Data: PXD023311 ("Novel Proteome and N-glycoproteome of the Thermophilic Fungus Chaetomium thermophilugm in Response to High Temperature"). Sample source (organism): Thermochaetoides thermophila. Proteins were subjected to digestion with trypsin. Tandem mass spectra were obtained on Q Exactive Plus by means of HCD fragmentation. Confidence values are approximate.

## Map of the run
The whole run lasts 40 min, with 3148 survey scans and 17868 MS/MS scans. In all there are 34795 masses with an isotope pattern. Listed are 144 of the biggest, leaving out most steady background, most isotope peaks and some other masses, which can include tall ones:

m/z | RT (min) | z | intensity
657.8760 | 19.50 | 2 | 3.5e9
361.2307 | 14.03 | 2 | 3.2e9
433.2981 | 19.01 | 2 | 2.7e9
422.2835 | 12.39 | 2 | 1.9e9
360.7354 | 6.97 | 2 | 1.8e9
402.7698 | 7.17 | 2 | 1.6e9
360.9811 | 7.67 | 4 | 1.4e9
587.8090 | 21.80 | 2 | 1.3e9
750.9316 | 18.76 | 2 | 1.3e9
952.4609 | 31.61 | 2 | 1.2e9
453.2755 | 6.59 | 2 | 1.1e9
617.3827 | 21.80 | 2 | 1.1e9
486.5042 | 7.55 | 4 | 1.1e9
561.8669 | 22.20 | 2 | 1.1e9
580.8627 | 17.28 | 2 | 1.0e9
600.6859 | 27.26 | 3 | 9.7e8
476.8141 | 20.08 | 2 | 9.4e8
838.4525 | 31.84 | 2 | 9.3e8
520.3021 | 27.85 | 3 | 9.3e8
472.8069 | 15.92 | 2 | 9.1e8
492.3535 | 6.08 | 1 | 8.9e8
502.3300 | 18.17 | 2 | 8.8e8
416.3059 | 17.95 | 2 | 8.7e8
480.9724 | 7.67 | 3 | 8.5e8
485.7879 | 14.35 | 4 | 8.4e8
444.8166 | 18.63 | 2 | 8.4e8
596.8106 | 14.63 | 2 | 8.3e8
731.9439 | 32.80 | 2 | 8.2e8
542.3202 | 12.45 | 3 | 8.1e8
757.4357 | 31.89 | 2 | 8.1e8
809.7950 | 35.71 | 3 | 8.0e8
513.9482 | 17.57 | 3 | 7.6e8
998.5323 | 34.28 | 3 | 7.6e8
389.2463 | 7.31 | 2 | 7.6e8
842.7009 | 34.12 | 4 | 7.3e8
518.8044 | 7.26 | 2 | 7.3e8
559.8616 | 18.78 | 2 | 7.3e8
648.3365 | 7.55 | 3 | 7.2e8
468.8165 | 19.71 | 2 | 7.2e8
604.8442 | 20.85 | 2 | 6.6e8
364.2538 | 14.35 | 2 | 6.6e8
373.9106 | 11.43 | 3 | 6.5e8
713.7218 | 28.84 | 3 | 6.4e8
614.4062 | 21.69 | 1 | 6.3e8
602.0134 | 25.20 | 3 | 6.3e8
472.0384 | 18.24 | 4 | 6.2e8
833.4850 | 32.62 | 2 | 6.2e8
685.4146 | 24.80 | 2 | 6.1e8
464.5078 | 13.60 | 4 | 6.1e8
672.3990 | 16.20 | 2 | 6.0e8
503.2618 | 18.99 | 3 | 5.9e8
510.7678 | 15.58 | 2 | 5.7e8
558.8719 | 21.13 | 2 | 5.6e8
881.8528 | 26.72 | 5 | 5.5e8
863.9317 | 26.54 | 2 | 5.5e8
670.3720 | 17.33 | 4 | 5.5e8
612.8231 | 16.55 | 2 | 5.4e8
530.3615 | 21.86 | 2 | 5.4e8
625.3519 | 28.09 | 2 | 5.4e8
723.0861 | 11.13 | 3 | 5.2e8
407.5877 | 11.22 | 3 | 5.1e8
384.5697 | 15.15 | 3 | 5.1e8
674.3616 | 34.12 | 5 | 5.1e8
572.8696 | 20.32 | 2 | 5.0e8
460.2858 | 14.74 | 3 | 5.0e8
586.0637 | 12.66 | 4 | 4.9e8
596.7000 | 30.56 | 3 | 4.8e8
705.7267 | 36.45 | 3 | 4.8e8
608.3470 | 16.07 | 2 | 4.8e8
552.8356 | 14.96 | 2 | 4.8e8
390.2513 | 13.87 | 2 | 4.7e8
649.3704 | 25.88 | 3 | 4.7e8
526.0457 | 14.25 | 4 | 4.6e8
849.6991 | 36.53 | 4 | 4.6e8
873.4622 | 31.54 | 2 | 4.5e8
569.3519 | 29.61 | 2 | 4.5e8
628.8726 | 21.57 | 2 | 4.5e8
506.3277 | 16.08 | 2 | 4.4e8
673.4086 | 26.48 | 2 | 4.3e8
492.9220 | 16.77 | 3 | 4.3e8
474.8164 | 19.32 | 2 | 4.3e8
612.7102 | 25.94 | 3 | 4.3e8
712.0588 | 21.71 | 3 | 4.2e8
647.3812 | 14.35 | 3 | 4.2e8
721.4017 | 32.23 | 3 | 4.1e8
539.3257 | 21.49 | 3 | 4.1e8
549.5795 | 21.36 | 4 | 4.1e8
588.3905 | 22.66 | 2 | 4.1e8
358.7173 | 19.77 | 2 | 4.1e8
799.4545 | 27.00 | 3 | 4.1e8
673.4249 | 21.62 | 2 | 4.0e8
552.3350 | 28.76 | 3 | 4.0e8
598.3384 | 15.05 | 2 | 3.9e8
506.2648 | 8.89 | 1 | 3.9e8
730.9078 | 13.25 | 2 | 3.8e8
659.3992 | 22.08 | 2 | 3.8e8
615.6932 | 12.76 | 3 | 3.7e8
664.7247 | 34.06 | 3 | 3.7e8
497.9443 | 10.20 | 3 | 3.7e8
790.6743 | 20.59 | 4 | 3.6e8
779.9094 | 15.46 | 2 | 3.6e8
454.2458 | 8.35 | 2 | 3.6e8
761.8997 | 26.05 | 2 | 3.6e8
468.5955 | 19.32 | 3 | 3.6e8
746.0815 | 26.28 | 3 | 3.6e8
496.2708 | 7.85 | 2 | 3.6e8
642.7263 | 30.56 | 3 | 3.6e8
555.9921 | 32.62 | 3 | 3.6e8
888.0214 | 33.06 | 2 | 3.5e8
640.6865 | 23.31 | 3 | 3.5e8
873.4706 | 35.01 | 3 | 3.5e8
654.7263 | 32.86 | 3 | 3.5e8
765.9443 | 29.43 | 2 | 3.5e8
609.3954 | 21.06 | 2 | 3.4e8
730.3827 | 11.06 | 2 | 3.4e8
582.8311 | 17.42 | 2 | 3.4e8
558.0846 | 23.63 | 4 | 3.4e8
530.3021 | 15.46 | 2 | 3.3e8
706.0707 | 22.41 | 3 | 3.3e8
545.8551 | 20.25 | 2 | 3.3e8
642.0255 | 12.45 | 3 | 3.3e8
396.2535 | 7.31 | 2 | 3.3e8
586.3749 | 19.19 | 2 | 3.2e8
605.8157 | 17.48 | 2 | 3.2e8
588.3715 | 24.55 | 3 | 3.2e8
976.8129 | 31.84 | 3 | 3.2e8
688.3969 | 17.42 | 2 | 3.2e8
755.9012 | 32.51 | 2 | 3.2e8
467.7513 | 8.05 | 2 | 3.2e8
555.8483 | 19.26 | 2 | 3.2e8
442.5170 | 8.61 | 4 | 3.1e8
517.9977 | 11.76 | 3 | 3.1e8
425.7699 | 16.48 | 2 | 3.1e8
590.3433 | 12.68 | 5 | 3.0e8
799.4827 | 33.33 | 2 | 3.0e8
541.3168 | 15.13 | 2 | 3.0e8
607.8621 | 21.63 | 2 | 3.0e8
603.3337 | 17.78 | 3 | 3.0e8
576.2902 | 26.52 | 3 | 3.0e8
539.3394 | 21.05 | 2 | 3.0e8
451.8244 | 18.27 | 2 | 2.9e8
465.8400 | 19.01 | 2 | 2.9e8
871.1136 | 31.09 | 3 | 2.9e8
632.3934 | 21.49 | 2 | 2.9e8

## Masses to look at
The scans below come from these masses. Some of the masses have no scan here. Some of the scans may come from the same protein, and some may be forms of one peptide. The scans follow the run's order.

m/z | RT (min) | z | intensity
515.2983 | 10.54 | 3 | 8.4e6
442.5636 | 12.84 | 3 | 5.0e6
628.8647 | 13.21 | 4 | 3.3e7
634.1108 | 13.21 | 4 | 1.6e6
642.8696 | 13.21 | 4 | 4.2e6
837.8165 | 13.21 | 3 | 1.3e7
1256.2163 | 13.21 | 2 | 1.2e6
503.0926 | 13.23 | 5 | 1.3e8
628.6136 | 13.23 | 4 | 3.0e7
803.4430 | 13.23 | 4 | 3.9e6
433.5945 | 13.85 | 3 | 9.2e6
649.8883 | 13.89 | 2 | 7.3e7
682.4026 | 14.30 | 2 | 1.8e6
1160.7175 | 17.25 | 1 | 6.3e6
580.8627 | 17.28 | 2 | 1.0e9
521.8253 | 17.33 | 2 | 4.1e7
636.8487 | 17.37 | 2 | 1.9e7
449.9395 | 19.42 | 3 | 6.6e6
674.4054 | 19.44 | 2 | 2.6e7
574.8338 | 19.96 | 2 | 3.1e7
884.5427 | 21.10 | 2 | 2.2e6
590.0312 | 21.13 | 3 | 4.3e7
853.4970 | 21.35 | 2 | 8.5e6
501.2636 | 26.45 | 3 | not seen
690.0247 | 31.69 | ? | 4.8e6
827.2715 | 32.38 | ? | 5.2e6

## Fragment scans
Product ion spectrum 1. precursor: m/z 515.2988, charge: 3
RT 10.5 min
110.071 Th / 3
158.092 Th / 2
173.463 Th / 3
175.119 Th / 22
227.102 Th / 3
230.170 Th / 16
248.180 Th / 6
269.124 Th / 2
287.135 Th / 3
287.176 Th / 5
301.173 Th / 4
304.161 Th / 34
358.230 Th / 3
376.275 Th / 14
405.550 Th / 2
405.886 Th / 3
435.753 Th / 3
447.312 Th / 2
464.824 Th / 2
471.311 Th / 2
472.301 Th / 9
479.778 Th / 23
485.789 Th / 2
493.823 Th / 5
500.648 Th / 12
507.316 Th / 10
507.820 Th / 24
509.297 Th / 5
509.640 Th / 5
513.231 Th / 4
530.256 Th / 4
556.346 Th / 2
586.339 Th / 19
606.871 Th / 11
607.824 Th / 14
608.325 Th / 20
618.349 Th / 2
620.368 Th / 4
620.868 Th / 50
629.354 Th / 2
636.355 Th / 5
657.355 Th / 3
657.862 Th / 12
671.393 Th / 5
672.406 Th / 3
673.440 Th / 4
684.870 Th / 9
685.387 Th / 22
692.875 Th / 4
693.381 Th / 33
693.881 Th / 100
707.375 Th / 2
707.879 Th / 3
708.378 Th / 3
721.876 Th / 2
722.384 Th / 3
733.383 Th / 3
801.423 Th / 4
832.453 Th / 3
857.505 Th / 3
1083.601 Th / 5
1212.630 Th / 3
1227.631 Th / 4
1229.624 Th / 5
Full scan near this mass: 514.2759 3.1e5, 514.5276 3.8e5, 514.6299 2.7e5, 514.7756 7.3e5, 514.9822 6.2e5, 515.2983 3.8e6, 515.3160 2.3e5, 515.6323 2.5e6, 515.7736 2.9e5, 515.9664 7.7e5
Top hit: (tmt)-GAIDK(tmt)APEER - 0.99
From: Elongation factor Tu (CTHT_0065730, G0SGB5, Chaetomium thermophilum)
Explained peaks:
| m/z | ion |
|---|---|
| 158.09 | y1-NH3 |
| 175.12 | y1 |
| 230.17 | whole tag |
| 287.14 | y2-NH3 |
| 304.16 | y2 |
| 358.23 | b2 |
| 471.31 | b3 |
| 472.30 | b5 2+ |
| 479.78 | y6 2+ |
| 507.82 | b6 2+ |
| 509.30 | prec-H2O 3+ |
| 513.23 | y4-NH3 |
| 530.26 | y4 |
| 556.35 | b7 2+ |
| 586.34 | b4 |
| 620.87 | b8 2+ |
| 629.35 | y9 2+ |
| 685.39 | b9 2+ |

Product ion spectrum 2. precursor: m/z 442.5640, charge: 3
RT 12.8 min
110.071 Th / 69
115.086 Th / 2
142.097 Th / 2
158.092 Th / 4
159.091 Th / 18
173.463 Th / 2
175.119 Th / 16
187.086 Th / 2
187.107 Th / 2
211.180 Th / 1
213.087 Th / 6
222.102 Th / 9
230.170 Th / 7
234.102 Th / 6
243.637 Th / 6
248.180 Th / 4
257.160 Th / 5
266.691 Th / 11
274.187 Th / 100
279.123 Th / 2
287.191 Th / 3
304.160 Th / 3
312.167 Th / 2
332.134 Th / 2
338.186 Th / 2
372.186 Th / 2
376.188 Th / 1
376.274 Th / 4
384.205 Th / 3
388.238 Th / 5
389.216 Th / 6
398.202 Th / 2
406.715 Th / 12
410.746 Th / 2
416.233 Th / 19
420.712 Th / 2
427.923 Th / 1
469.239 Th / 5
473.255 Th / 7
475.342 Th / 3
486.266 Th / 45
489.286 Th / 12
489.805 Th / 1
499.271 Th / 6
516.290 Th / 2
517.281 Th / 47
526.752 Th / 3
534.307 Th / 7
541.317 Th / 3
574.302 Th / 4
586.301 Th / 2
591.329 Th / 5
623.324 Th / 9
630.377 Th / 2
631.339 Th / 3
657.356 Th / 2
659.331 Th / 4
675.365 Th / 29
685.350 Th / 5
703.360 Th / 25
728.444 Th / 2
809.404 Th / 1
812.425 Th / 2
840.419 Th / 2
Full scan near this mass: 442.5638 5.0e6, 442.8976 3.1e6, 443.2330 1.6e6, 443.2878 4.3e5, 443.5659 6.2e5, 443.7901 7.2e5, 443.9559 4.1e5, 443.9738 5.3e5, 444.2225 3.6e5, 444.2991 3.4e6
Top hit: (tmt)-GETWHPDVR - 0.99
From: Mitochondrial intermediate peptidase (CTHT_0053100, G0SDV2, Chaetomium thermophilum)
Explained peaks:
| m/z | ion |
|---|---|
| 110.07 | immonium H |
| 158.09 | y1-NH3 |
| 159.09 | immonium W |
| 175.12 | y1 |
| 213.09 | int PD |
| 230.17 | whole tag |
| 243.64 | y4 2+ |
| 257.16 | y2-NH3 |
| 274.19 | y2 |
| 287.19 | b1 |
| 312.17 | y5 2+ |
| 372.19 | y3-NH3 |
| 388.24 | a2 |
| 389.22 | y3 |
| 416.23 | b2 |
| 420.71 | b5 2+ |
| 469.24 | b6 2+ |
| 486.27 | y4 |
| 489.29 | a3 |
| 499.27 | b3-H2O |
| 517.28 | b3 |
| 526.75 | b7 2+ |
| 623.32 | y5 |
| 675.37 | a4 |
| 685.35 | b4-H2O |
| 703.36 | b4 |
| 809.40 | y6 |
| 812.43 | a5 |
| 840.42 | b5 |

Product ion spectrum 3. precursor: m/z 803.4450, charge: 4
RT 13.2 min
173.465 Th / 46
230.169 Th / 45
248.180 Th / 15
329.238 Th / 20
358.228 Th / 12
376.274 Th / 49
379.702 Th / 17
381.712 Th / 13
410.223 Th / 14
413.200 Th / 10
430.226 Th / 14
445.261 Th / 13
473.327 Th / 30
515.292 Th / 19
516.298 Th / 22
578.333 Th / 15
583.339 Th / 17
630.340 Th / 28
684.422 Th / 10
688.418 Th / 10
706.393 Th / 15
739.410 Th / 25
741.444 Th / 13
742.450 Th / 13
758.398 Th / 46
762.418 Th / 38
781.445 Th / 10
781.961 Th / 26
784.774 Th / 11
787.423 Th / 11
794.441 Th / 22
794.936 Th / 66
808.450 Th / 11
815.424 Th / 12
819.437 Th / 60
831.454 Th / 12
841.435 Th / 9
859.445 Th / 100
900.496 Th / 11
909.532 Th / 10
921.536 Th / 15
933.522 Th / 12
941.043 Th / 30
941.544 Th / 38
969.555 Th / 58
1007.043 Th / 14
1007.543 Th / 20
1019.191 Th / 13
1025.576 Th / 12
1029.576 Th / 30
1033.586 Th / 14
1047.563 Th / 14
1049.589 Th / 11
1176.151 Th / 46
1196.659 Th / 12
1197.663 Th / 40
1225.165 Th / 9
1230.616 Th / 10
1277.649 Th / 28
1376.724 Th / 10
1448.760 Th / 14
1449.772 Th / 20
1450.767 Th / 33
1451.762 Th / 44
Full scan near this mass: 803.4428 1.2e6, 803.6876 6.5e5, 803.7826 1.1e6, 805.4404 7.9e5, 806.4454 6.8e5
Top hit: (tmt)-QSANQTPSTQGPTQK(tmt)PAPIGPSSDK(tmt) at M+1 - 0.90
From: Uncharacterized protein (CTHT_0001800, G0RZ59, Chaetomium thermophilum)
Explained peaks:
| m/z | ion |
|---|---|
| 230.17 | whole tag |
| 358.23 | b1 |
| 376.27 | y1 |
| 381.71 | y5 2+ |
| 410.22 | y6 2+ |
| 445.26 | b2 |
| 515.29 | y8 2+ |
| 516.30 | b3 |
| 578.33 | y3 |
| 630.34 | b4 |
| 684.42 | int PTQK(tmt) |
| 758.40 | b5 |
| 762.42 | y5 |
| 819.44 | y6 |
| 831.45 | a6 |
| 841.44 | b6-H2O |
| 859.45 | b6 |
| 941.04 | y14 2+ |
| 941.54 | y14 2+ isotope |
| 969.56 | y15 2+ |
| 1007.04 | b15 2+ |
| 1007.54 | b15 2+ isotope |
| 1029.58 | y8 |
| 1033.59 | y16 2+ |
| 1176.15 | y19 2+ |
| 1197.66 | y10 |

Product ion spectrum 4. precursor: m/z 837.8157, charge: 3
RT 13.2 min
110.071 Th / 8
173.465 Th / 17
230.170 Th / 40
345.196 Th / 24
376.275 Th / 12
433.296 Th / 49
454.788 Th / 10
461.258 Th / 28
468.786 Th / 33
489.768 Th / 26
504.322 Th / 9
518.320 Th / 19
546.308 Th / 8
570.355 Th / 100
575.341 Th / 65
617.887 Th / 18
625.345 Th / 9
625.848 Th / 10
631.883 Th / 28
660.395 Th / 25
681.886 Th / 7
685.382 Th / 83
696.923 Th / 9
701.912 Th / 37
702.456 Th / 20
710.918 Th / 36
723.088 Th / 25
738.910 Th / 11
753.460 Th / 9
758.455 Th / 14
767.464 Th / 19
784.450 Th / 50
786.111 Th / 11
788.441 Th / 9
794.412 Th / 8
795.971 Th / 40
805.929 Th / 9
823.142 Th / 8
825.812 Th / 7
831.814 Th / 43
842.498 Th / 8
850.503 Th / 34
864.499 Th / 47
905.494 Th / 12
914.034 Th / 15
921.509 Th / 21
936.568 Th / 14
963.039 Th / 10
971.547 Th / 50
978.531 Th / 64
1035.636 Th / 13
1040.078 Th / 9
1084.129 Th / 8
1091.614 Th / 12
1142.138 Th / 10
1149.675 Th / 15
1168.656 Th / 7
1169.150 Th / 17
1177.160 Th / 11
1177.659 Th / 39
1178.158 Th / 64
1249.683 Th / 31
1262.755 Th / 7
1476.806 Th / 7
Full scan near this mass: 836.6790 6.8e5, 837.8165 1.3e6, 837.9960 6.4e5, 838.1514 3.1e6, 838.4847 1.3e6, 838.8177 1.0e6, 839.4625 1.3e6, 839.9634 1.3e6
Top hit: (tmt)-DK(tmt)PHVNIGTIGHVDHGK(tmt) - 0.99
From: Elongation factor Tu (CTHT_0065730, G0SGB5, Chaetomium thermophilum)
Explained peaks:
| m/z | ion |
|---|---|
| 110.07 | immonium H |
| 230.17 | whole tag |
| 345.20 | b1 |
| 376.28 | y1 |
| 433.30 | y2 |
| 461.26 | y6 2+ |
| 468.79 | b4 2+ |
| 489.77 | y7 2+ |
| 518.32 | b5 2+ |
| 546.31 | y8 2+ |
| 570.36 | y3 |
| 575.34 | b6 2+ |
| 625.35 | y10 2+ |
| 625.85 | y10 2+ isotope |
| 631.88 | b7 2+ |
| 660.40 | b8 2+ |
| 681.89 | y11 2+ |
| 685.38 | y4 |
| 701.91 | b9-H2O 2+ |
| 702.46 | b2 |
| 710.92 | b9 2+ |
| 723.09 | y16 3+ |
| 738.91 | y12 2+ |
| 758.46 | b10-H2O 2+ |
| 767.46 | b10 2+ |
| 784.45 | y5 |
| 788.44 | y13 2+ |
| 795.97 | b11 2+ |
| 831.81 | prec-H2O 3+ |
| 864.50 | b12 2+ |
| 905.49 | y15 2+ |
| 914.03 | b13 2+ |
| 921.51 | y6 |
| 936.57 | b4 |
| 963.04 | b14-NH3 2+ |
| 971.55 | b14 2+ |
| 978.53 | y7 |
| 1035.64 | b5 |
| 1040.08 | b15 2+ |
| 1084.13 | y16 2+ |
| 1091.61 | y8 |
| 1149.68 | b6 |
| 1249.68 | y10 |
| 1262.76 | b7 |
| 1476.81 | y12 |

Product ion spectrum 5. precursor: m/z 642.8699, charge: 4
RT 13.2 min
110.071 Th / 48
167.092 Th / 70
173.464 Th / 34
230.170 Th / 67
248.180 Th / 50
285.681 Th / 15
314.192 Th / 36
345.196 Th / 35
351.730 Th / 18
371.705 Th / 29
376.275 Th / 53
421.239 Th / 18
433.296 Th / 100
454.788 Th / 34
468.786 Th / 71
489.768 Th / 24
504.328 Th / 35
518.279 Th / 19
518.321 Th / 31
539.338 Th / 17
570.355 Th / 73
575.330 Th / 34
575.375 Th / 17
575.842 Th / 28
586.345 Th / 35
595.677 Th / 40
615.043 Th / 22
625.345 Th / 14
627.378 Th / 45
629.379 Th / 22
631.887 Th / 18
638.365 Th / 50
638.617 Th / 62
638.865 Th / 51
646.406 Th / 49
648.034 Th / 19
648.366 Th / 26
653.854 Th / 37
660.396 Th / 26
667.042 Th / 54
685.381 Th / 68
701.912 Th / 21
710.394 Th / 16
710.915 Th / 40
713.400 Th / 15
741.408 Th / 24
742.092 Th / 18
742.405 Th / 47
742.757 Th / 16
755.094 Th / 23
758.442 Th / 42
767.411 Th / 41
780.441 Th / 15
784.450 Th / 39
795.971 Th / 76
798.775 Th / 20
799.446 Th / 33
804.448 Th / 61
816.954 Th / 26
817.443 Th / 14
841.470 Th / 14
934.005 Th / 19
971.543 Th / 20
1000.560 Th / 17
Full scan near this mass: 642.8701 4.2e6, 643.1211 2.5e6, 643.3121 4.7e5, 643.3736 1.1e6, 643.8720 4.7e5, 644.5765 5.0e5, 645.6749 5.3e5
Against scan 4, the neutral mass is about 57.03 Da heavier. Recurring here: that scan's b5 2+, b7 2+, b8 2+, b9 2+, b11 2+, b14 2+, y1 and y2. Moved by the same mass, divided by the ion's charge: that scan's y3 to 627.38, y4 to 742.41, y5 to 841.47, y6 2+ to 489.77, y7 2+ to 518.28.
Top hit: (tmt)-DK(tmt)PHVNIGTIGHVDH(cam)GK(tmt) - 0.65; alternatively something unlisted - 0.35
From: Elongation factor Tu (CTHT_0065730, G0SGB5, Chaetomium thermophilum), if the peptide is right
Explained peaks:
| m/z | ion |
|---|---|
| 110.07 | immonium H |
| 230.17 | whole tag |
| 314.19 | y3 2+ |
| 345.20 | b1 |
| 351.73 | b2 2+ |
| 371.71 | y4 2+ |
| 376.28 | y1 |
| 421.24 | y5 2+ |
| 433.30 | y2 |
| 468.79 | b4 2+ |
| 489.77 | y6 2+ |
| 518.28 | y7 2+ |
| 518.32 | b5 2+ |
| 625.35 | y9 2+ |
| 627.38 | y3 |
| 631.89 | b7 2+ |
| 638.37 | prec-H2O 4+ |
| 638.62 | prec-NH3 4+ |
| 638.87 | prec-NH3 4+ isotope |
| 648.03 | b14 3+ |
| 648.37 | b14 3+ isotope |
| 653.85 | y10 2+ |
| 660.40 | b8 2+ |
| 701.91 | b9-H2O 2+ |
| 710.39 | y11 2+ |
| 710.92 | b9 2+ |
| 742.09 | y16 3+ |
| 742.41 | y4 |
| 767.41 | y12 2+ |
| 795.97 | b11 2+ |
| 816.95 | y13 2+ |
| 841.47 | y5 |
| 934.01 | y15 2+ |
| 971.54 | b14 2+ |

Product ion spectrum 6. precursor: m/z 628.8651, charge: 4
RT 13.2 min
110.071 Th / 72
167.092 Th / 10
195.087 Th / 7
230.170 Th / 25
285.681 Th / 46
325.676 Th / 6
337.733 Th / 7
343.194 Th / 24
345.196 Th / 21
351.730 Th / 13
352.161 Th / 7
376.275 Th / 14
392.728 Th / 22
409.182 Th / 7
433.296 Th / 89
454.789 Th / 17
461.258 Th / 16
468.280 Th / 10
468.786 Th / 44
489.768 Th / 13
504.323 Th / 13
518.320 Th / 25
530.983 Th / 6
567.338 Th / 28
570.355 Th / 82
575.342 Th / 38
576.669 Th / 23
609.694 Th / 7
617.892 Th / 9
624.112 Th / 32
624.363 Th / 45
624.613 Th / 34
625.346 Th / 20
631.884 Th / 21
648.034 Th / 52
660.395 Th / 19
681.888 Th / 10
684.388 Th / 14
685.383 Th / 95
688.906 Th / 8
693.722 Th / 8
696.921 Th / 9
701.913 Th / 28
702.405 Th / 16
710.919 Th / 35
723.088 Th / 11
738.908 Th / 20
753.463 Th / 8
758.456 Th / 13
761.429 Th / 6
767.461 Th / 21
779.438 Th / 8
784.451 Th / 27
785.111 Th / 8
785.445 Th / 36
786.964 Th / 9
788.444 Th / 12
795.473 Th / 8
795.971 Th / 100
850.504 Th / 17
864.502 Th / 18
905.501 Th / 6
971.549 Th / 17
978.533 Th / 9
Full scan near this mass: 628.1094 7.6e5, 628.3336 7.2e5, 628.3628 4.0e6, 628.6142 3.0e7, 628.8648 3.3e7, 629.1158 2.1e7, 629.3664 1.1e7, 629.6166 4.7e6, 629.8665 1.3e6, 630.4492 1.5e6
Top hit: (tmt)-DK(tmt)PHVNIGTIGHVDHGK(tmt) at M+1 - 0.99
From: Elongation factor Tu (CTHT_0065730, G0SGB5, Chaetomium thermophilum)
Explained peaks:
| m/z | ion |
|---|---|
| 110.07 | immonium H |
| 167.09 | int GH-CO |
| 195.09 | int GH |
| 230.17 | whole tag |
| 285.68 | y3 2+ |
| 343.19 | y4 2+ |
| 345.20 | b1 |
| 351.73 | b2 2+ |
| 352.16 | int HVD |
| 376.28 | y1 |
| 392.73 | y5 2+ |
| 409.18 | int GHVD |
| 433.30 | y2 |
| 461.26 | y6 2+ |
| 468.79 | b4 2+ |
| 489.77 | y7 2+ |
| 518.32 | b5 2+ |
| 530.98 | b11 3+ |
| 570.36 | y3 |
| 575.34 | b6 2+ |
| 576.67 | b12 3+ |
| 609.69 | b13 3+ |
| 624.11 | prec-H2O 4+ |
| 624.36 | prec-NH3 4+ |
| 624.61 | prec-NH3 4+ isotope |
| 625.35 | y10 2+ |
| 631.88 | b7 2+ |
| 648.03 | b14 3+ |
| 660.40 | b8 2+ |
| 681.89 | y11 2+ |
| 685.38 | y4 |
| 693.72 | b15 3+ |
| 701.91 | b9-H2O 2+ |
| 702.41 | b9-NH3 2+ |
| 710.92 | b9 2+ |
| 723.09 | y16 3+ |
| 738.91 | y12 2+ |
| 758.46 | b10-H2O 2+ |
| 767.46 | b10 2+ |
| 779.44 | y13-H2O 2+ |
| 784.45 | y5 |
| 786.96 | b11-H2O 2+ |
| 788.44 | y13 2+ |
| 795.97 | b11 2+ |
| 864.50 | b12 2+ |
| 905.50 | y15 2+ |
| 971.55 | b14 2+ |
| 978.53 | y7 |

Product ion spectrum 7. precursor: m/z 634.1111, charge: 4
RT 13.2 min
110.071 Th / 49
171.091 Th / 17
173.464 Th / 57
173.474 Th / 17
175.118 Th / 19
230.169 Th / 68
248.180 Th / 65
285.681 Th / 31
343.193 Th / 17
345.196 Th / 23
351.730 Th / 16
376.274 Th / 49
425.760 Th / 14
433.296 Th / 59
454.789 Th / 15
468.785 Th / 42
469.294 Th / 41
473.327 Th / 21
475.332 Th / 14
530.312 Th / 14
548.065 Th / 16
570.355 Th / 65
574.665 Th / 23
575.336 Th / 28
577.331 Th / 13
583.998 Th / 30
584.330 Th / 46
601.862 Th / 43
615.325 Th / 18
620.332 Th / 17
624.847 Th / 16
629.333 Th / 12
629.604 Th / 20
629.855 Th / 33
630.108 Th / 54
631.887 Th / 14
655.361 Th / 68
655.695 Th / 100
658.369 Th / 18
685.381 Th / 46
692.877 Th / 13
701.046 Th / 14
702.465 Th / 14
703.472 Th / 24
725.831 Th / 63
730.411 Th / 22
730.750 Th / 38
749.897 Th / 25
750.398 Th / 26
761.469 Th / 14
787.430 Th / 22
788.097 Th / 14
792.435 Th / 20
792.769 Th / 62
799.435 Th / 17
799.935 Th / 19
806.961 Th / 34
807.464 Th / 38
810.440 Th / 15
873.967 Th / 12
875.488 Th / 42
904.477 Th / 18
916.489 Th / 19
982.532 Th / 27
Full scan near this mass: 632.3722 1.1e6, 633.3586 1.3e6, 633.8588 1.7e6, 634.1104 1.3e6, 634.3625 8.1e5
Top hit: no confident match

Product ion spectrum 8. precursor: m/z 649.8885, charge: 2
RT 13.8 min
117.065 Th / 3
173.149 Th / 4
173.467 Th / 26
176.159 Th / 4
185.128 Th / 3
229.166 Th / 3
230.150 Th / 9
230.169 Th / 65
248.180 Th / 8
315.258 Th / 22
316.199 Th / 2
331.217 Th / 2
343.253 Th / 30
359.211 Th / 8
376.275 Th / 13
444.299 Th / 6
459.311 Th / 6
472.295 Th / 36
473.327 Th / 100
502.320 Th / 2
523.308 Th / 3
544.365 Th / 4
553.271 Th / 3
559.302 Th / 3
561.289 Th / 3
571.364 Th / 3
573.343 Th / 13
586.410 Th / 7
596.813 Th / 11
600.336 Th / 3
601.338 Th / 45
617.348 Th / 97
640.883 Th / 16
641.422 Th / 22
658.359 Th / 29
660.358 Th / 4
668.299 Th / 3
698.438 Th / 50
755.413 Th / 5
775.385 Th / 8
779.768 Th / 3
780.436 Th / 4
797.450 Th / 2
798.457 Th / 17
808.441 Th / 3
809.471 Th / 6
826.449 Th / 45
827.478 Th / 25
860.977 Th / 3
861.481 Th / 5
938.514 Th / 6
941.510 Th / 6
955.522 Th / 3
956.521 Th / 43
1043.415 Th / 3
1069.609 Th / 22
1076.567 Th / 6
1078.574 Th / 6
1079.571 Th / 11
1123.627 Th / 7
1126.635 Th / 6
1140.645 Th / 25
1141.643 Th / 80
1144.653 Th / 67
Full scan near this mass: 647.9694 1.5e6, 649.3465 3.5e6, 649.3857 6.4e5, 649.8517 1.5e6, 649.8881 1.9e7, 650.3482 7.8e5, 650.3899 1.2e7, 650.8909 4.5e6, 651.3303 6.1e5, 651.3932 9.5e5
Top hit: (tmt)-IEEGPAPK(tmt) - 0.99
From: Uncharacterized protein (CTHT_0001800, G0RZ59, Chaetomium thermophilum)
Explained peaks:
| m/z | ion |
|---|---|
| 230.17 | whole tag |
| 315.26 | a1 |
| 343.25 | b1 |
| 376.28 | y1 |
| 444.30 | a2 |
| 472.30 | b2 |
| 473.33 | y2 |
| 544.37 | y3 |
| 573.34 | a3 |
| 601.34 | b3 |
| 640.88 | prec-H2O 2+ |
| 641.42 | y4 |
| 658.36 | b4 |
| 698.44 | y5 |
| 755.41 | b5 |
| 798.46 | a6 |
| 808.44 | b6-H2O |
| 809.47 | y6-H2O |
| 826.45 | b6 |
| 827.48 | y6 |
| 938.51 | y7-H2O |
| 956.52 | y7 |

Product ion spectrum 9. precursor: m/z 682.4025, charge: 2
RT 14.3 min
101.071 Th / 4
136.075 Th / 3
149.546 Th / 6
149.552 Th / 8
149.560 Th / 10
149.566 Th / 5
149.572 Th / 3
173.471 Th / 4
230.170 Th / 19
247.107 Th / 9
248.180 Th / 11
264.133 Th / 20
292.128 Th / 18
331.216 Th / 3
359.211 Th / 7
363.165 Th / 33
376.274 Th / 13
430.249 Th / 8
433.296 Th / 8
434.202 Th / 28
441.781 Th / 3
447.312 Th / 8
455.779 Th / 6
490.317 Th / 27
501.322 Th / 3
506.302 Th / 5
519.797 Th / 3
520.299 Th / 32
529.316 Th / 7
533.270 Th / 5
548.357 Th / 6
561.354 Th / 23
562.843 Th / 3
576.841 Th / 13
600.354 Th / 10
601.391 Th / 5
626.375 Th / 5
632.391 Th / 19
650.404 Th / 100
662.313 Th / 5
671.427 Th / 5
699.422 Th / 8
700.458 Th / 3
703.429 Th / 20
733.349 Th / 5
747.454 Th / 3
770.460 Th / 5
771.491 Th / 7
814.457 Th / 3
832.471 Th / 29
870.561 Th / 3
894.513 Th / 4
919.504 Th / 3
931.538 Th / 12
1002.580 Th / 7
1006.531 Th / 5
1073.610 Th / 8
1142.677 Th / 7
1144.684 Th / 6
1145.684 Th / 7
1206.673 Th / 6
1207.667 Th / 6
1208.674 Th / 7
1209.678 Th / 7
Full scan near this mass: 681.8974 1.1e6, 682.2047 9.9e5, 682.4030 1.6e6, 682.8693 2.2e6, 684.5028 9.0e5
Top hit: (tmt)-EAVAVAM(ox)AK(tmt) - 0.90
From: Uncharacterized protein (CTHT_0001800, G0RZ59, Chaetomium thermophilum)
Explained peaks:
| m/z | ion |
|---|---|
| 230.17 | whole tag |
| 331.22 | a1 |
| 359.21 | b1 |
| 376.27 | y1 |
| 430.25 | b2 |
| 447.31 | y2 |
| 501.32 | a3 |
| 529.32 | b3 |
| 600.35 | b4 |
| 650.40 | prec-CH4SO 2+ |
| 671.43 | a5 |
| 699.42 | b5 |
| 700.46 | y5-CH4SO |
| 770.46 | b6 |
| 771.49 | y6-CH4SO |
| 870.56 | y7-CH4SO |

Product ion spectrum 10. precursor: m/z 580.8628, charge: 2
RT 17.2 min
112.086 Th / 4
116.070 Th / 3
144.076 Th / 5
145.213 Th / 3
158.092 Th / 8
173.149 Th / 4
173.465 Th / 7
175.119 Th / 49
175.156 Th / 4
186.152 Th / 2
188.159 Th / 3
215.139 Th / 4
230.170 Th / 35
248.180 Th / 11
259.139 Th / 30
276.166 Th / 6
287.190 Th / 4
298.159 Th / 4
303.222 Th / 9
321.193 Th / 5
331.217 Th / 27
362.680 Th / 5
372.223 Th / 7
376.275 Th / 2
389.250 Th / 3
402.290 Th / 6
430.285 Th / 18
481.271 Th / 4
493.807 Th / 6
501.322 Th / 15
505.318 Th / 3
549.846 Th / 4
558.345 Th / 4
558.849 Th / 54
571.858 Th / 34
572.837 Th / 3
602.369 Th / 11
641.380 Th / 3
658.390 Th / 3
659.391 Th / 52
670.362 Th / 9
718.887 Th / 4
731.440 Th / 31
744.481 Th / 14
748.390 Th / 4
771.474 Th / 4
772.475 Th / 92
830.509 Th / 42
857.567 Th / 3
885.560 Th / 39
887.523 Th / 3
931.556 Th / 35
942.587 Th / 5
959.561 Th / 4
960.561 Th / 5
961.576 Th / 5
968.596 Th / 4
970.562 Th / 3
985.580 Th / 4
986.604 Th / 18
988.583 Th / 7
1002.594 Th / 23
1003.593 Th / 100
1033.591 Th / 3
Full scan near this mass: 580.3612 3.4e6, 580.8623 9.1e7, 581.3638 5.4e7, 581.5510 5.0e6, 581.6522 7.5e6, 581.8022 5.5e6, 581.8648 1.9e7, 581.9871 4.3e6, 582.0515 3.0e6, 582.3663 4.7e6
Top hit: (tmt)-TVATGLITR - 0.99
From: Elongation factor Tu (CTHT_0065730, G0SGB5, Chaetomium thermophilum)
Explained peaks:
| m/z | ion |
|---|---|
| 112.09 | immonium R-NH3 |
| 158.09 | y1-NH3 |
| 175.12 | y1 |
| 215.14 | int IT |
| 230.17 | whole tag |
| 259.14 | y2-NH3 |
| 276.17 | y2 |
| 303.22 | a1 |
| 331.22 | b1 |
| 372.22 | y3-NH3 |
| 389.25 | y3 |
| 402.29 | a2 |
| 430.29 | b2 |
| 501.32 | b3 |
| 571.86 | prec-H2O 2+ |
| 602.37 | b4 |
| 641.38 | b5-H2O |
| 659.39 | b5 |
| 731.44 | y7 |
| 744.48 | a6 |
| 772.48 | b6 |
| 830.51 | y8 |
| 857.57 | a7 |
| 885.56 | b7 |
| 968.60 | b8-H2O |
| 986.60 | b8 |

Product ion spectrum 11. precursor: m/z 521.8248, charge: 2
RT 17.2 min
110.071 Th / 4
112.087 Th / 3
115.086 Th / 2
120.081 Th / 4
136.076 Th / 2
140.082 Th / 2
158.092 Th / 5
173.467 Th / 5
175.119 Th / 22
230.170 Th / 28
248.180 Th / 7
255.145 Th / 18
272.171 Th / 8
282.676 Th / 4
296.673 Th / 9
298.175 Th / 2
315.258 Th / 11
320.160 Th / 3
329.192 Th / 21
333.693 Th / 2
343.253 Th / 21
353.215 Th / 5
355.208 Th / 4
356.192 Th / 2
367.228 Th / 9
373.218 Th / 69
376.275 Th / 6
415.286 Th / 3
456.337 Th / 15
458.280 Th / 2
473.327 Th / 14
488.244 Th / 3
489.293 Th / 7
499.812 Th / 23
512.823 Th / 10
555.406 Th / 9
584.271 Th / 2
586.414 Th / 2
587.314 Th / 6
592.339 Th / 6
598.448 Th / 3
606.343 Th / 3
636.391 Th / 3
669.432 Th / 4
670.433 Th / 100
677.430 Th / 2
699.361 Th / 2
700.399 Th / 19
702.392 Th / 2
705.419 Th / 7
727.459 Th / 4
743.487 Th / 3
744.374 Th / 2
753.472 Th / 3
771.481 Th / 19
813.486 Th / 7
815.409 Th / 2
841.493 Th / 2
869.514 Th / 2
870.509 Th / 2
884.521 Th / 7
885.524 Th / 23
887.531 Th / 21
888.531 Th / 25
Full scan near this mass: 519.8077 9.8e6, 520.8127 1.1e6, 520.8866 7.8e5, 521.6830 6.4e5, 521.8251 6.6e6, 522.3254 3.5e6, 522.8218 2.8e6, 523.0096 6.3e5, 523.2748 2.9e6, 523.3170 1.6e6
Top hit: (tmt)-IIVDTPR - 0.99
From: Uncharacterized protein (CTHT_0034160, G0S647, Chaetomium thermophilum)
Explained peaks:
| m/z | ion |
|---|---|
| 112.09 | immonium R-NH3 |
| 158.09 | y1-NH3 |
| 175.12 | y1 |
| 230.17 | whole tag |
| 255.15 | y2-NH3 |
| 272.17 | y2 |
| 315.26 | a1 |
| 343.25 | b1 |
| 355.21 | y3-H2O |
| 356.19 | y3-NH3 |
| 373.22 | y3 |
| 456.34 | b2 |
| 488.24 | y4 |
| 512.82 | prec-H2O 2+ |
| 555.41 | b3 |
| 587.31 | y5 |
| 670.43 | b4 |
| 700.40 | y6 |
| 743.49 | a5 |
| 753.47 | b5-H2O |
| 771.48 | b5 |

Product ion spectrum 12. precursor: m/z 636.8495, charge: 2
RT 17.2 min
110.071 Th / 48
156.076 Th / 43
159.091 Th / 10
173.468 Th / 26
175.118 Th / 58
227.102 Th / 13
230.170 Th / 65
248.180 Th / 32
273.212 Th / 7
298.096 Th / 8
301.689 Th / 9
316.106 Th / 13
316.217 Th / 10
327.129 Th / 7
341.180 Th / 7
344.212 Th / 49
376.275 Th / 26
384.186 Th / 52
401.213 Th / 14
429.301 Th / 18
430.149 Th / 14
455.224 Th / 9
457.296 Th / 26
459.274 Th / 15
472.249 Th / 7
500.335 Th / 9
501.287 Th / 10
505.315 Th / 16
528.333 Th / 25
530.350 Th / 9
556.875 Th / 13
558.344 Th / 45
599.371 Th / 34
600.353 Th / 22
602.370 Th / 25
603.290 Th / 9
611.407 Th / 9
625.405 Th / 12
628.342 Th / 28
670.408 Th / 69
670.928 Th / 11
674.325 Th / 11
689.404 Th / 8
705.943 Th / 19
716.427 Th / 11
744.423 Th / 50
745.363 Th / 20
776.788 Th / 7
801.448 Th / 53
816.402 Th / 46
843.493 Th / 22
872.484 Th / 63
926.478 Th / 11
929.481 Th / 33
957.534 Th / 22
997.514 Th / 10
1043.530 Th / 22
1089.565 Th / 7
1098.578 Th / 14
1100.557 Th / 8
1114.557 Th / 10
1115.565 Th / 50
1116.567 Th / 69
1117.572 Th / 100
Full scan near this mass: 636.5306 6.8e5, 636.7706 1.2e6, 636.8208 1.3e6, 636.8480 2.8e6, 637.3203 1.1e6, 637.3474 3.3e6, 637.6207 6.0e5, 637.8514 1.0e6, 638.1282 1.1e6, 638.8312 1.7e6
Top hit: (tmt)-NLAAAMAPER - 0.99
From: Uncharacterized protein (CTHT_0055110, G0SBX2, Chaetomium thermophilum)
Explained peaks:
| m/z | ion |
|---|---|
| 175.12 | y1 |
| 227.10 | int PE |
| 230.17 | whole tag |
| 316.22 | a1 |
| 344.21 | b1 |
| 384.19 | y3-NH3 |
| 401.21 | y3 |
| 429.30 | a2 |
| 455.22 | y4-NH3 |
| 457.30 | b2 |
| 472.25 | y4 |
| 500.34 | a3 |
| 528.33 | b3 |
| 599.37 | b4 |
| 603.29 | y5 |
| 670.41 | b5 |
| 674.33 | y6 |
| 745.36 | y7 |
| 801.45 | b6 |
| 816.40 | y8 |
| 872.48 | b7 |
| 929.48 | y9 |
| 1098.58 | b9 |

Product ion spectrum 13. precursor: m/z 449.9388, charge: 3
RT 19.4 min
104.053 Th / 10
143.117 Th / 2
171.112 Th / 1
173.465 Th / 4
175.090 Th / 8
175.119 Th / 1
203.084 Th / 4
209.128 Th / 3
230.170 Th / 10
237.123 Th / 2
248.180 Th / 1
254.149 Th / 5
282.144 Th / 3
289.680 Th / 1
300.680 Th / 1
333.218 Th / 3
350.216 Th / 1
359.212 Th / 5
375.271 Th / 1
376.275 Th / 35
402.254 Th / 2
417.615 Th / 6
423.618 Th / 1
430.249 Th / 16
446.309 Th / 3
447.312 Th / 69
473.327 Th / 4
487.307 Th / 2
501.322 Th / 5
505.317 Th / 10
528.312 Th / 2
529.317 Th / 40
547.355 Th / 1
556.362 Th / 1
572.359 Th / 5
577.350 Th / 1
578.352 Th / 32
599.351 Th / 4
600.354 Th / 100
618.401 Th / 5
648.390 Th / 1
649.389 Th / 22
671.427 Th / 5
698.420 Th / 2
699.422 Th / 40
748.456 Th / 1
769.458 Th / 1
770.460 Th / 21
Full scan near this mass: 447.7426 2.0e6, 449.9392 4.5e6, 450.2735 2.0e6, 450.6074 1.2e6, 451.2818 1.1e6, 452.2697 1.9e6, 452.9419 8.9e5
Relative to scan 9, the neutral mass is about 16.00 Da lighter. Recurring here: that scan's b1, b2, b3, b4, b5, b6, y1 and y2.
Top hit: (tmt)-EAVAVAMAK(tmt) - 0.99
From: Uncharacterized protein (CTHT_0001800, G0RZ59, Chaetomium thermophilum)
Explained peaks:
| m/z | ion |
|---|---|
| 104.05 | immonium M |
| 143.12 | int AV-CO |
| 171.11 | int AV |
| 175.09 | int AM-CO |
| 203.08 | int AM |
| 230.17 | whole tag |
| 289.68 | y3 2+ |
| 359.21 | b1 |
| 376.28 | y1 |
| 402.25 | a2 |
| 430.25 | b2 |
| 447.31 | y2 |
| 501.32 | a3 |
| 529.32 | b3 |
| 572.36 | a4 |
| 578.35 | y3 |
| 600.35 | b4 |
| 649.39 | y4 |
| 671.43 | a5 |
| 699.42 | b5 |
| 748.46 | y5 |
| 770.46 | b6 |

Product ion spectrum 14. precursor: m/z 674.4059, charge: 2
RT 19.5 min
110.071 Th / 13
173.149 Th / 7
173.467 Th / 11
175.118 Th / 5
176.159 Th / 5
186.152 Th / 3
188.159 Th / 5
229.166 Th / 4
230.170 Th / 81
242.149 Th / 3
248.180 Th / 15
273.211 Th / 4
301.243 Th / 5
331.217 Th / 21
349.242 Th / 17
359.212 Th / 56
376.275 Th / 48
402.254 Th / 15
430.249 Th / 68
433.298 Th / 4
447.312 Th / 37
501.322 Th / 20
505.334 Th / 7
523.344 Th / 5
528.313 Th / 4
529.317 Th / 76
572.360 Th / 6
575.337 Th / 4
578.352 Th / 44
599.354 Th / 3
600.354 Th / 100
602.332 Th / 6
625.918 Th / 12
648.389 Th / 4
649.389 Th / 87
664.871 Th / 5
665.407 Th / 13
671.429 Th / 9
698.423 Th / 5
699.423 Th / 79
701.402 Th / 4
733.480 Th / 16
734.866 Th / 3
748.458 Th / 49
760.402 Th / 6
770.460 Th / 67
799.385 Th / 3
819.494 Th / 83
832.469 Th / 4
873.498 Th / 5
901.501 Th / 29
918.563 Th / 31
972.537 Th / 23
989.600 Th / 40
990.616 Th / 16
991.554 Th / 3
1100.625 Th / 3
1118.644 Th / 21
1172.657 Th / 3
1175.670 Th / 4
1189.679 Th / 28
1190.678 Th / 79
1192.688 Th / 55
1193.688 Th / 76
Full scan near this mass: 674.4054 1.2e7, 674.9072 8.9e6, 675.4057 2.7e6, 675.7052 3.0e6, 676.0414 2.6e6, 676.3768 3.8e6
The same neutral mass as scan 13, at another charge and at about the same time. Recurring here: that scan's b4, b5, b6, y1, y2, y3, y4 and y5.
Top hit: (tmt)-EAVAVAMAK(tmt) - 0.99
From: Uncharacterized protein (CTHT_0001800, G0RZ59, Chaetomium thermophilum)
Explained peaks:
| m/z | ion |
|---|---|
| 230.17 | whole tag |
| 242.15 | int AVA |
| 331.22 | a1 |
| 359.21 | b1 |
| 376.28 | y1 |
| 402.25 | a2 |
| 430.25 | b2 |
| 447.31 | y2 |
| 501.32 | a3 |
| 529.32 | b3 |
| 572.36 | a4 |
| 578.35 | y3 |
| 600.35 | b4 |
| 649.39 | y4 |
| 665.41 | prec-H2O 2+ |
| 671.43 | a5 |
| 699.42 | b5 |
| 748.46 | y5 |
| 770.46 | b6 |
| 819.49 | y6 |
| 901.50 | b7 |
| 918.56 | y7 |
| 972.54 | b8 |
| 989.60 | y8 |

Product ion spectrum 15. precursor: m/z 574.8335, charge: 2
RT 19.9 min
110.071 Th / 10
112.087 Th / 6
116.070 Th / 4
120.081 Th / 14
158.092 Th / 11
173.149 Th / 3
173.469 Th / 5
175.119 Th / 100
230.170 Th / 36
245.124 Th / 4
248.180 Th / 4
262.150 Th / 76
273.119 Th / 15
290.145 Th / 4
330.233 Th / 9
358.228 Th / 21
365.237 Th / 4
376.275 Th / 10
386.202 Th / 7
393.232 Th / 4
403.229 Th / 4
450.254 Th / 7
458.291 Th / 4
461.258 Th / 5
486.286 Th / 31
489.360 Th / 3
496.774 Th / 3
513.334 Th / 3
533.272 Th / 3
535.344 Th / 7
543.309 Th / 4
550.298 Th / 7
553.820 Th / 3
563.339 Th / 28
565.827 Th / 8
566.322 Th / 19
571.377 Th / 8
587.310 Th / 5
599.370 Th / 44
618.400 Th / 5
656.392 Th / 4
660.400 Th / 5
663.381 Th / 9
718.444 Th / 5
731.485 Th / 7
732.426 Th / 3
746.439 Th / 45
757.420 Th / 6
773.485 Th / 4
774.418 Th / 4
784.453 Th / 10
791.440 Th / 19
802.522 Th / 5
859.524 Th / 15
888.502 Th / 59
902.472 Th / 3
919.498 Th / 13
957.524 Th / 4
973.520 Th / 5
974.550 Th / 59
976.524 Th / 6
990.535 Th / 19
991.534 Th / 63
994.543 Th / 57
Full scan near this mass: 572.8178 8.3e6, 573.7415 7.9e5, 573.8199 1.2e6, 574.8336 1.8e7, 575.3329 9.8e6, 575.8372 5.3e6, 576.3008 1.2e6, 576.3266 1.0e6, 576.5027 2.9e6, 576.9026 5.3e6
Top hit: (tmt)-QQLFLDR - 0.99
From: Uncharacterized protein (CTHT_0034160, G0S647, Chaetomium thermophilum)
Explained peaks:
| m/z | ion |
|---|---|
| 112.09 | immonium R-NH3 |
| 120.08 | immonium F |
| 158.09 | y1-NH3 |
| 175.12 | y1 |
| 230.17 | whole tag |
| 273.12 | y2-NH3 |
| 290.15 | y2 |
| 330.23 | a1 |
| 358.23 | b1 |
| 386.20 | y3-NH3 |
| 403.23 | y3 |
| 458.29 | a2 |
| 486.29 | b2 |
| 533.27 | y4-NH3 |
| 550.30 | y4 |
| 565.83 | prec-H2O 2+ |
| 566.32 | prec-NH3 2+ |
| 571.38 | a3 |
| 599.37 | b3 |
| 663.38 | y5 |
| 718.44 | a4 |
| 746.44 | b4 |
| 774.42 | y6-NH3 |
| 791.44 | y6 |
| 859.52 | b5 |
| 957.52 | b6-NH3 |
| 974.55 | b6 |
Probably mixed in: (tmt)-YGLPLDSR/2 at m/z 575.33, with y2 262.15, b2 450.25, b3 563.34, y5 587.31, y7 757.42, b6 888.50

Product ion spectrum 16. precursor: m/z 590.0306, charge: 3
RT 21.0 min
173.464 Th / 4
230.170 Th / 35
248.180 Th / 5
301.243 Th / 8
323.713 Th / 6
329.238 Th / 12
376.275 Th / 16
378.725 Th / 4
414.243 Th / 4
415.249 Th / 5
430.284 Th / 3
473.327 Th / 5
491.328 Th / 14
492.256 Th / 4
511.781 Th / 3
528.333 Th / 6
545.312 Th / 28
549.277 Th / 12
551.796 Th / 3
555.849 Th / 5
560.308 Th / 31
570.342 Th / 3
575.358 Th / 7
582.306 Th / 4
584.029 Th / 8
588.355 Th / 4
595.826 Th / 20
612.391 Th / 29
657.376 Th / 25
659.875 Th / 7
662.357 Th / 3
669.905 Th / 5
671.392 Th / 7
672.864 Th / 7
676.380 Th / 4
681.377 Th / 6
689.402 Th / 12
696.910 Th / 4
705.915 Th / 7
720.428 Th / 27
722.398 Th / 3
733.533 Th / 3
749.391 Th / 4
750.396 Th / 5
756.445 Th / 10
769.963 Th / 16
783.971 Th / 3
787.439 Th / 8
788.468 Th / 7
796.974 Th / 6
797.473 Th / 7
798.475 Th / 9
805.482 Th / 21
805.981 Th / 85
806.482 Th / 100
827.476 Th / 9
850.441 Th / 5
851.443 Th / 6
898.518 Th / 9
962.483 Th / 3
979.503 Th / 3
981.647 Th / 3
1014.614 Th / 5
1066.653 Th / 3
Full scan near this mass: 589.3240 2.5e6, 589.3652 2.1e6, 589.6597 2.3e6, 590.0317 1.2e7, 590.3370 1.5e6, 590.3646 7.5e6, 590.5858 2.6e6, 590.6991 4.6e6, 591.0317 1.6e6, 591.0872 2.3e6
Top hit: (tmt)-VTDIETFK(tmt)K(tmt) - 0.99
From: Elongation factor Tu (CTHT_0065730, G0SGB5, Chaetomium thermophilum)
Explained peaks:
| m/z | ion |
|---|---|
| 230.17 | whole tag |
| 301.24 | a1 |
| 329.24 | b1 |
| 376.28 | y1 |
| 430.28 | b2 |
| 491.33 | y4 2+ |
| 545.31 | b3 |
| 555.85 | y5 2+ |
| 584.03 | prec-H2O 3+ |
| 612.39 | y6 2+ |
| 669.91 | y7 2+ |
| 696.91 | b8 2+ |
| 720.43 | y8 2+ |
| 733.53 | y2 |
| 787.44 | b5 |
| 981.65 | y4 |
Probably mixed in: (tmt)-AISSTVQTSLGPYGR/3 at m/z 589.32, with y4 492.26, y5 549.28, b4 588.36, y6 662.36, b5 689.40, y7 749.39, b6 788.47, y8 850.44

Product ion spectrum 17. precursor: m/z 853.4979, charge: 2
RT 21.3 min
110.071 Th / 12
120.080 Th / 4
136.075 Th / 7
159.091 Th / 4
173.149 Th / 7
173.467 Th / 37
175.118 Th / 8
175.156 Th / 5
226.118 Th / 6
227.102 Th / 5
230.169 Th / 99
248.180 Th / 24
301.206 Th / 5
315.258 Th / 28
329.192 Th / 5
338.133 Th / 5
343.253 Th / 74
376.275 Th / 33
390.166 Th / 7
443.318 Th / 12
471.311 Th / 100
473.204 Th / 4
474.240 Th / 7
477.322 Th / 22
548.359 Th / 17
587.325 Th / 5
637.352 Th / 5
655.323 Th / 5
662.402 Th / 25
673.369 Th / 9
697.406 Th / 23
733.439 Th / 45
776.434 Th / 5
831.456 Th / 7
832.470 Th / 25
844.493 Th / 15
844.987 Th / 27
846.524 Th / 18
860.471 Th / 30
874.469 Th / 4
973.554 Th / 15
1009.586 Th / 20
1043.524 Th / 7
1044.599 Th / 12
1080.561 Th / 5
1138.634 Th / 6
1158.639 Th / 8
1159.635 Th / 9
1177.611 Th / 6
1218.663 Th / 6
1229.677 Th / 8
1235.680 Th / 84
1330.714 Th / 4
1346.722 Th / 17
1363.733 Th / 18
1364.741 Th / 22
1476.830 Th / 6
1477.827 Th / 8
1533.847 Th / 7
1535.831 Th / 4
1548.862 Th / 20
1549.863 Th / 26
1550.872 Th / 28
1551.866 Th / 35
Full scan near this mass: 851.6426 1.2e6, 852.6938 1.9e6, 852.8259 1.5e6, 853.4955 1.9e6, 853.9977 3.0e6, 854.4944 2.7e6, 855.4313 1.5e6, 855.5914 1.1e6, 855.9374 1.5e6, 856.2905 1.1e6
Top hit: (tmt)-IQPEYIANATK(tmt) - 0.99
From: Uncharacterized protein (CTHT_0055110, G0SBX2, Chaetomium thermophilum)
Explained peaks:
| m/z | ion |
|---|---|
| 136.08 | immonium Y |
| 226.12 | int QP |
| 227.10 | int PE |
| 230.17 | whole tag |
| 315.26 | a1 |
| 343.25 | b1 |
| 376.28 | y1 |
| 390.17 | int PEY |
| 443.32 | a2 |
| 471.31 | b2 |
| 477.32 | y2 |
| 548.36 | y3 |
| 662.40 | y4 |
| 673.37 | y10-H2O 2+ |
| 697.41 | b4 |
| 733.44 | y5 |
| 832.47 | a5 |
| 844.49 | prec-H2O 2+ |
| 844.99 | prec-NH3 2+ |
| 846.52 | y6 |
| 860.47 | b5 |
| 973.55 | b6 |
| 1009.59 | y7 |
| 1044.60 | b7 |
| 1138.63 | y8 |
| 1158.64 | b8 |
| 1159.64 | b8 isotope |
| 1218.66 | y9-NH3 |
| 1229.68 | b9 |
| 1235.68 | y9 |
| 1330.71 | b10 |
| 1346.72 | y10-NH3 |
| 1363.73 | y10 |
| 1364.74 | y10 isotope |

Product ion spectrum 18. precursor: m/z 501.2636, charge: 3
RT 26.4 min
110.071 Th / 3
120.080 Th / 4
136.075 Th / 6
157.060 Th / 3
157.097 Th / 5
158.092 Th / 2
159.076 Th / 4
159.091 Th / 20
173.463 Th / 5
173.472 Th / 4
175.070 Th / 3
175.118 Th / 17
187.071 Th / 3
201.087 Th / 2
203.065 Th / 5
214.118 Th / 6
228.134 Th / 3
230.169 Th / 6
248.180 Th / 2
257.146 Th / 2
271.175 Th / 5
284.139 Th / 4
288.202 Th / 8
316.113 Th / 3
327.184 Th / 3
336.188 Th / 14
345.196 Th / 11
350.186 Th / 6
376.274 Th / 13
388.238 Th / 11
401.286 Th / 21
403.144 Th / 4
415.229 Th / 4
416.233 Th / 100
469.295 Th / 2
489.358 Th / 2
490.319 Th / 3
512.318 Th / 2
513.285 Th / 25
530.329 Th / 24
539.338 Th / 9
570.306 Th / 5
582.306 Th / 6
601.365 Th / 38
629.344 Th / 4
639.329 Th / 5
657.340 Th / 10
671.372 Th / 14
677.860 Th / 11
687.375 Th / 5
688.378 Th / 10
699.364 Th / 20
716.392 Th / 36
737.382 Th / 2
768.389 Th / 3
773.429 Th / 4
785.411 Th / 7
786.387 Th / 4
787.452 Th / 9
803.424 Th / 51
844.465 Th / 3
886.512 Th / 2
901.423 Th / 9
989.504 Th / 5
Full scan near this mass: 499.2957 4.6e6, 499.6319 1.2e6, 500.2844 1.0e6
Top hit: (tmt)-DAPWSDAEILR - 0.99
From: Uncharacterized protein (CTHT_0034160, G0S647, Chaetomium thermophilum)
Explained peaks:
| m/z | ion |
|---|---|
| 158.09 | y1-NH3 |
| 159.08 | int DA-CO |
| 159.09 | immonium W |
| 175.07 | int SD-CO |
| 175.12 | y1 |
| 187.07 | int DA |
| 201.09 | int AE |
| 203.07 | int SD |
| 230.17 | whole tag |
| 271.18 | y2-NH3 |
| 284.14 | int PW |
| 288.20 | y2 |
| 316.11 | int DAE |
| 345.20 | b1 |
| 350.19 | y6-NH3 2+ |
| 388.24 | a2 |
| 401.29 | y3 |
| 403.14 | int SDAE |
| 416.23 | b2 |
| 512.32 | y4-H2O |
| 513.29 | b3 |
| 530.33 | y4 |
| 601.37 | y5 |
| 671.37 | a4 |
| 699.36 | b4 |
| 716.39 | y6 |
| 768.39 | b5-H2O |
| 785.41 | y7-H2O |
| 803.42 | y7 |
| 901.42 | b6 |
| 989.50 | y8 |

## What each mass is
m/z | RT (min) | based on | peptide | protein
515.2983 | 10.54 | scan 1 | (tmt)-GAIDK(tmt)APEER | Elongation factor Tu (G0SGB5)
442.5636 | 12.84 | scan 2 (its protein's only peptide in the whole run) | (tmt)-GETWHPDVR | Mitochondrial intermediate peptidase (G0SDV2) (rests on one peptide)
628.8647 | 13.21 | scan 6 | (tmt)-DK(tmt)PHVNIGTIGHVDHGK(tmt) at M+1 | Elongation factor Tu (G0SGB5)
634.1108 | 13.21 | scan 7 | unlabelled | -
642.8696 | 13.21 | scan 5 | (tmt)-DK(tmt)PHVNIGTIGHVDH(cam)GK(tmt) (uncertain) | Elongation factor Tu (G0SGB5), if the peptide is right
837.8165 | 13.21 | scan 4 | (tmt)-DK(tmt)PHVNIGTIGHVDHGK(tmt) | Elongation factor Tu (G0SGB5)
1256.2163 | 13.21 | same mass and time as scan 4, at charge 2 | (tmt)-DK(tmt)PHVNIGTIGHVDHGK(tmt) | Elongation factor Tu (G0SGB5)
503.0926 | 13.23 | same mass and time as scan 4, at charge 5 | (tmt)-DK(tmt)PHVNIGTIGHVDHGK(tmt) | Elongation factor Tu (G0SGB5)
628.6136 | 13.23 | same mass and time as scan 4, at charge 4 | (tmt)-DK(tmt)PHVNIGTIGHVDHGK(tmt) | Elongation factor Tu (G0SGB5)
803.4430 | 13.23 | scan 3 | (tmt)-QSANQTPSTQGPTQK(tmt)PAPIGPSSDK(tmt) at M+1 | Uncharacterized protein (G0RZ59)
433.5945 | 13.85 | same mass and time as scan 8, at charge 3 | (tmt)-IEEGPAPK(tmt) | Uncharacterized protein (G0RZ59)
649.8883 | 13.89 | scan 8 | (tmt)-IEEGPAPK(tmt) | Uncharacterized protein (G0RZ59)
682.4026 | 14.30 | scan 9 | (tmt)-EAVAVAM(ox)AK(tmt) | Uncharacterized protein (G0RZ59)
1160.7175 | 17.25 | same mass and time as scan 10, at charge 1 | (tmt)-TVATGLITR | Elongation factor Tu (G0SGB5)
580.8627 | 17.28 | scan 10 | (tmt)-TVATGLITR | Elongation factor Tu (G0SGB5)
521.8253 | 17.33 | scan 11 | (tmt)-IIVDTPR | Uncharacterized protein (G0S647)
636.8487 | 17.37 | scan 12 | (tmt)-NLAAAMAPER | Uncharacterized protein (G0SBX2)
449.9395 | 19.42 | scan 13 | (tmt)-EAVAVAMAK(tmt) | Uncharacterized protein (G0RZ59)
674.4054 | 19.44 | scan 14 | (tmt)-EAVAVAMAK(tmt) | Uncharacterized protein (G0RZ59)
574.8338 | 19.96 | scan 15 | (tmt)-QQLFLDR | Uncharacterized protein (G0S647)
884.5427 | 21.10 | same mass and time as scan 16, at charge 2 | (tmt)-VTDIETFK(tmt)K(tmt) | Elongation factor Tu (G0SGB5)
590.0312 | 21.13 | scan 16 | (tmt)-VTDIETFK(tmt)K(tmt) | Elongation factor Tu (G0SGB5)
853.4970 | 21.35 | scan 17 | (tmt)-IQPEYIANATK(tmt) | Uncharacterized protein (G0SBX2)
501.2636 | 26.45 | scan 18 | (tmt)-DAPWSDAEILR | Uncharacterized protein (G0S647)
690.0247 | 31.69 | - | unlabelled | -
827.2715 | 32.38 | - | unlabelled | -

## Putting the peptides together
- Scans 1, 4, 6, 10 and 16: 4 peptides of Elongation factor Tu (CTHT_0065730, G0SGB5, Chaetomium thermophilum). These scans cover residues 51-67, 90-99, 301-309 and 433-441 of its 444 residues. Scan 5 may belong here too.
- Scans 3, 8, 9, 13 and 14: 3 peptides of Uncharacterized protein (CTHT_0001800, G0RZ59, Chaetomium thermophilum). These scans cover residues 76-83, 229-253 and 380-388 of its 588 residues.
- Scans 11, 15 and 18: 3 peptides of Uncharacterized protein (CTHT_0034160, G0S647, Chaetomium thermophilum). These scans cover residues 226-232, 381-391 and 610-616 of its 686 residues.
- Scans 12 and 17: 2 peptides of Uncharacterized protein (CTHT_0055110, G0SBX2, Chaetomium thermophilum). These scans cover residues 112-122 and 181-190 of its 334 residues.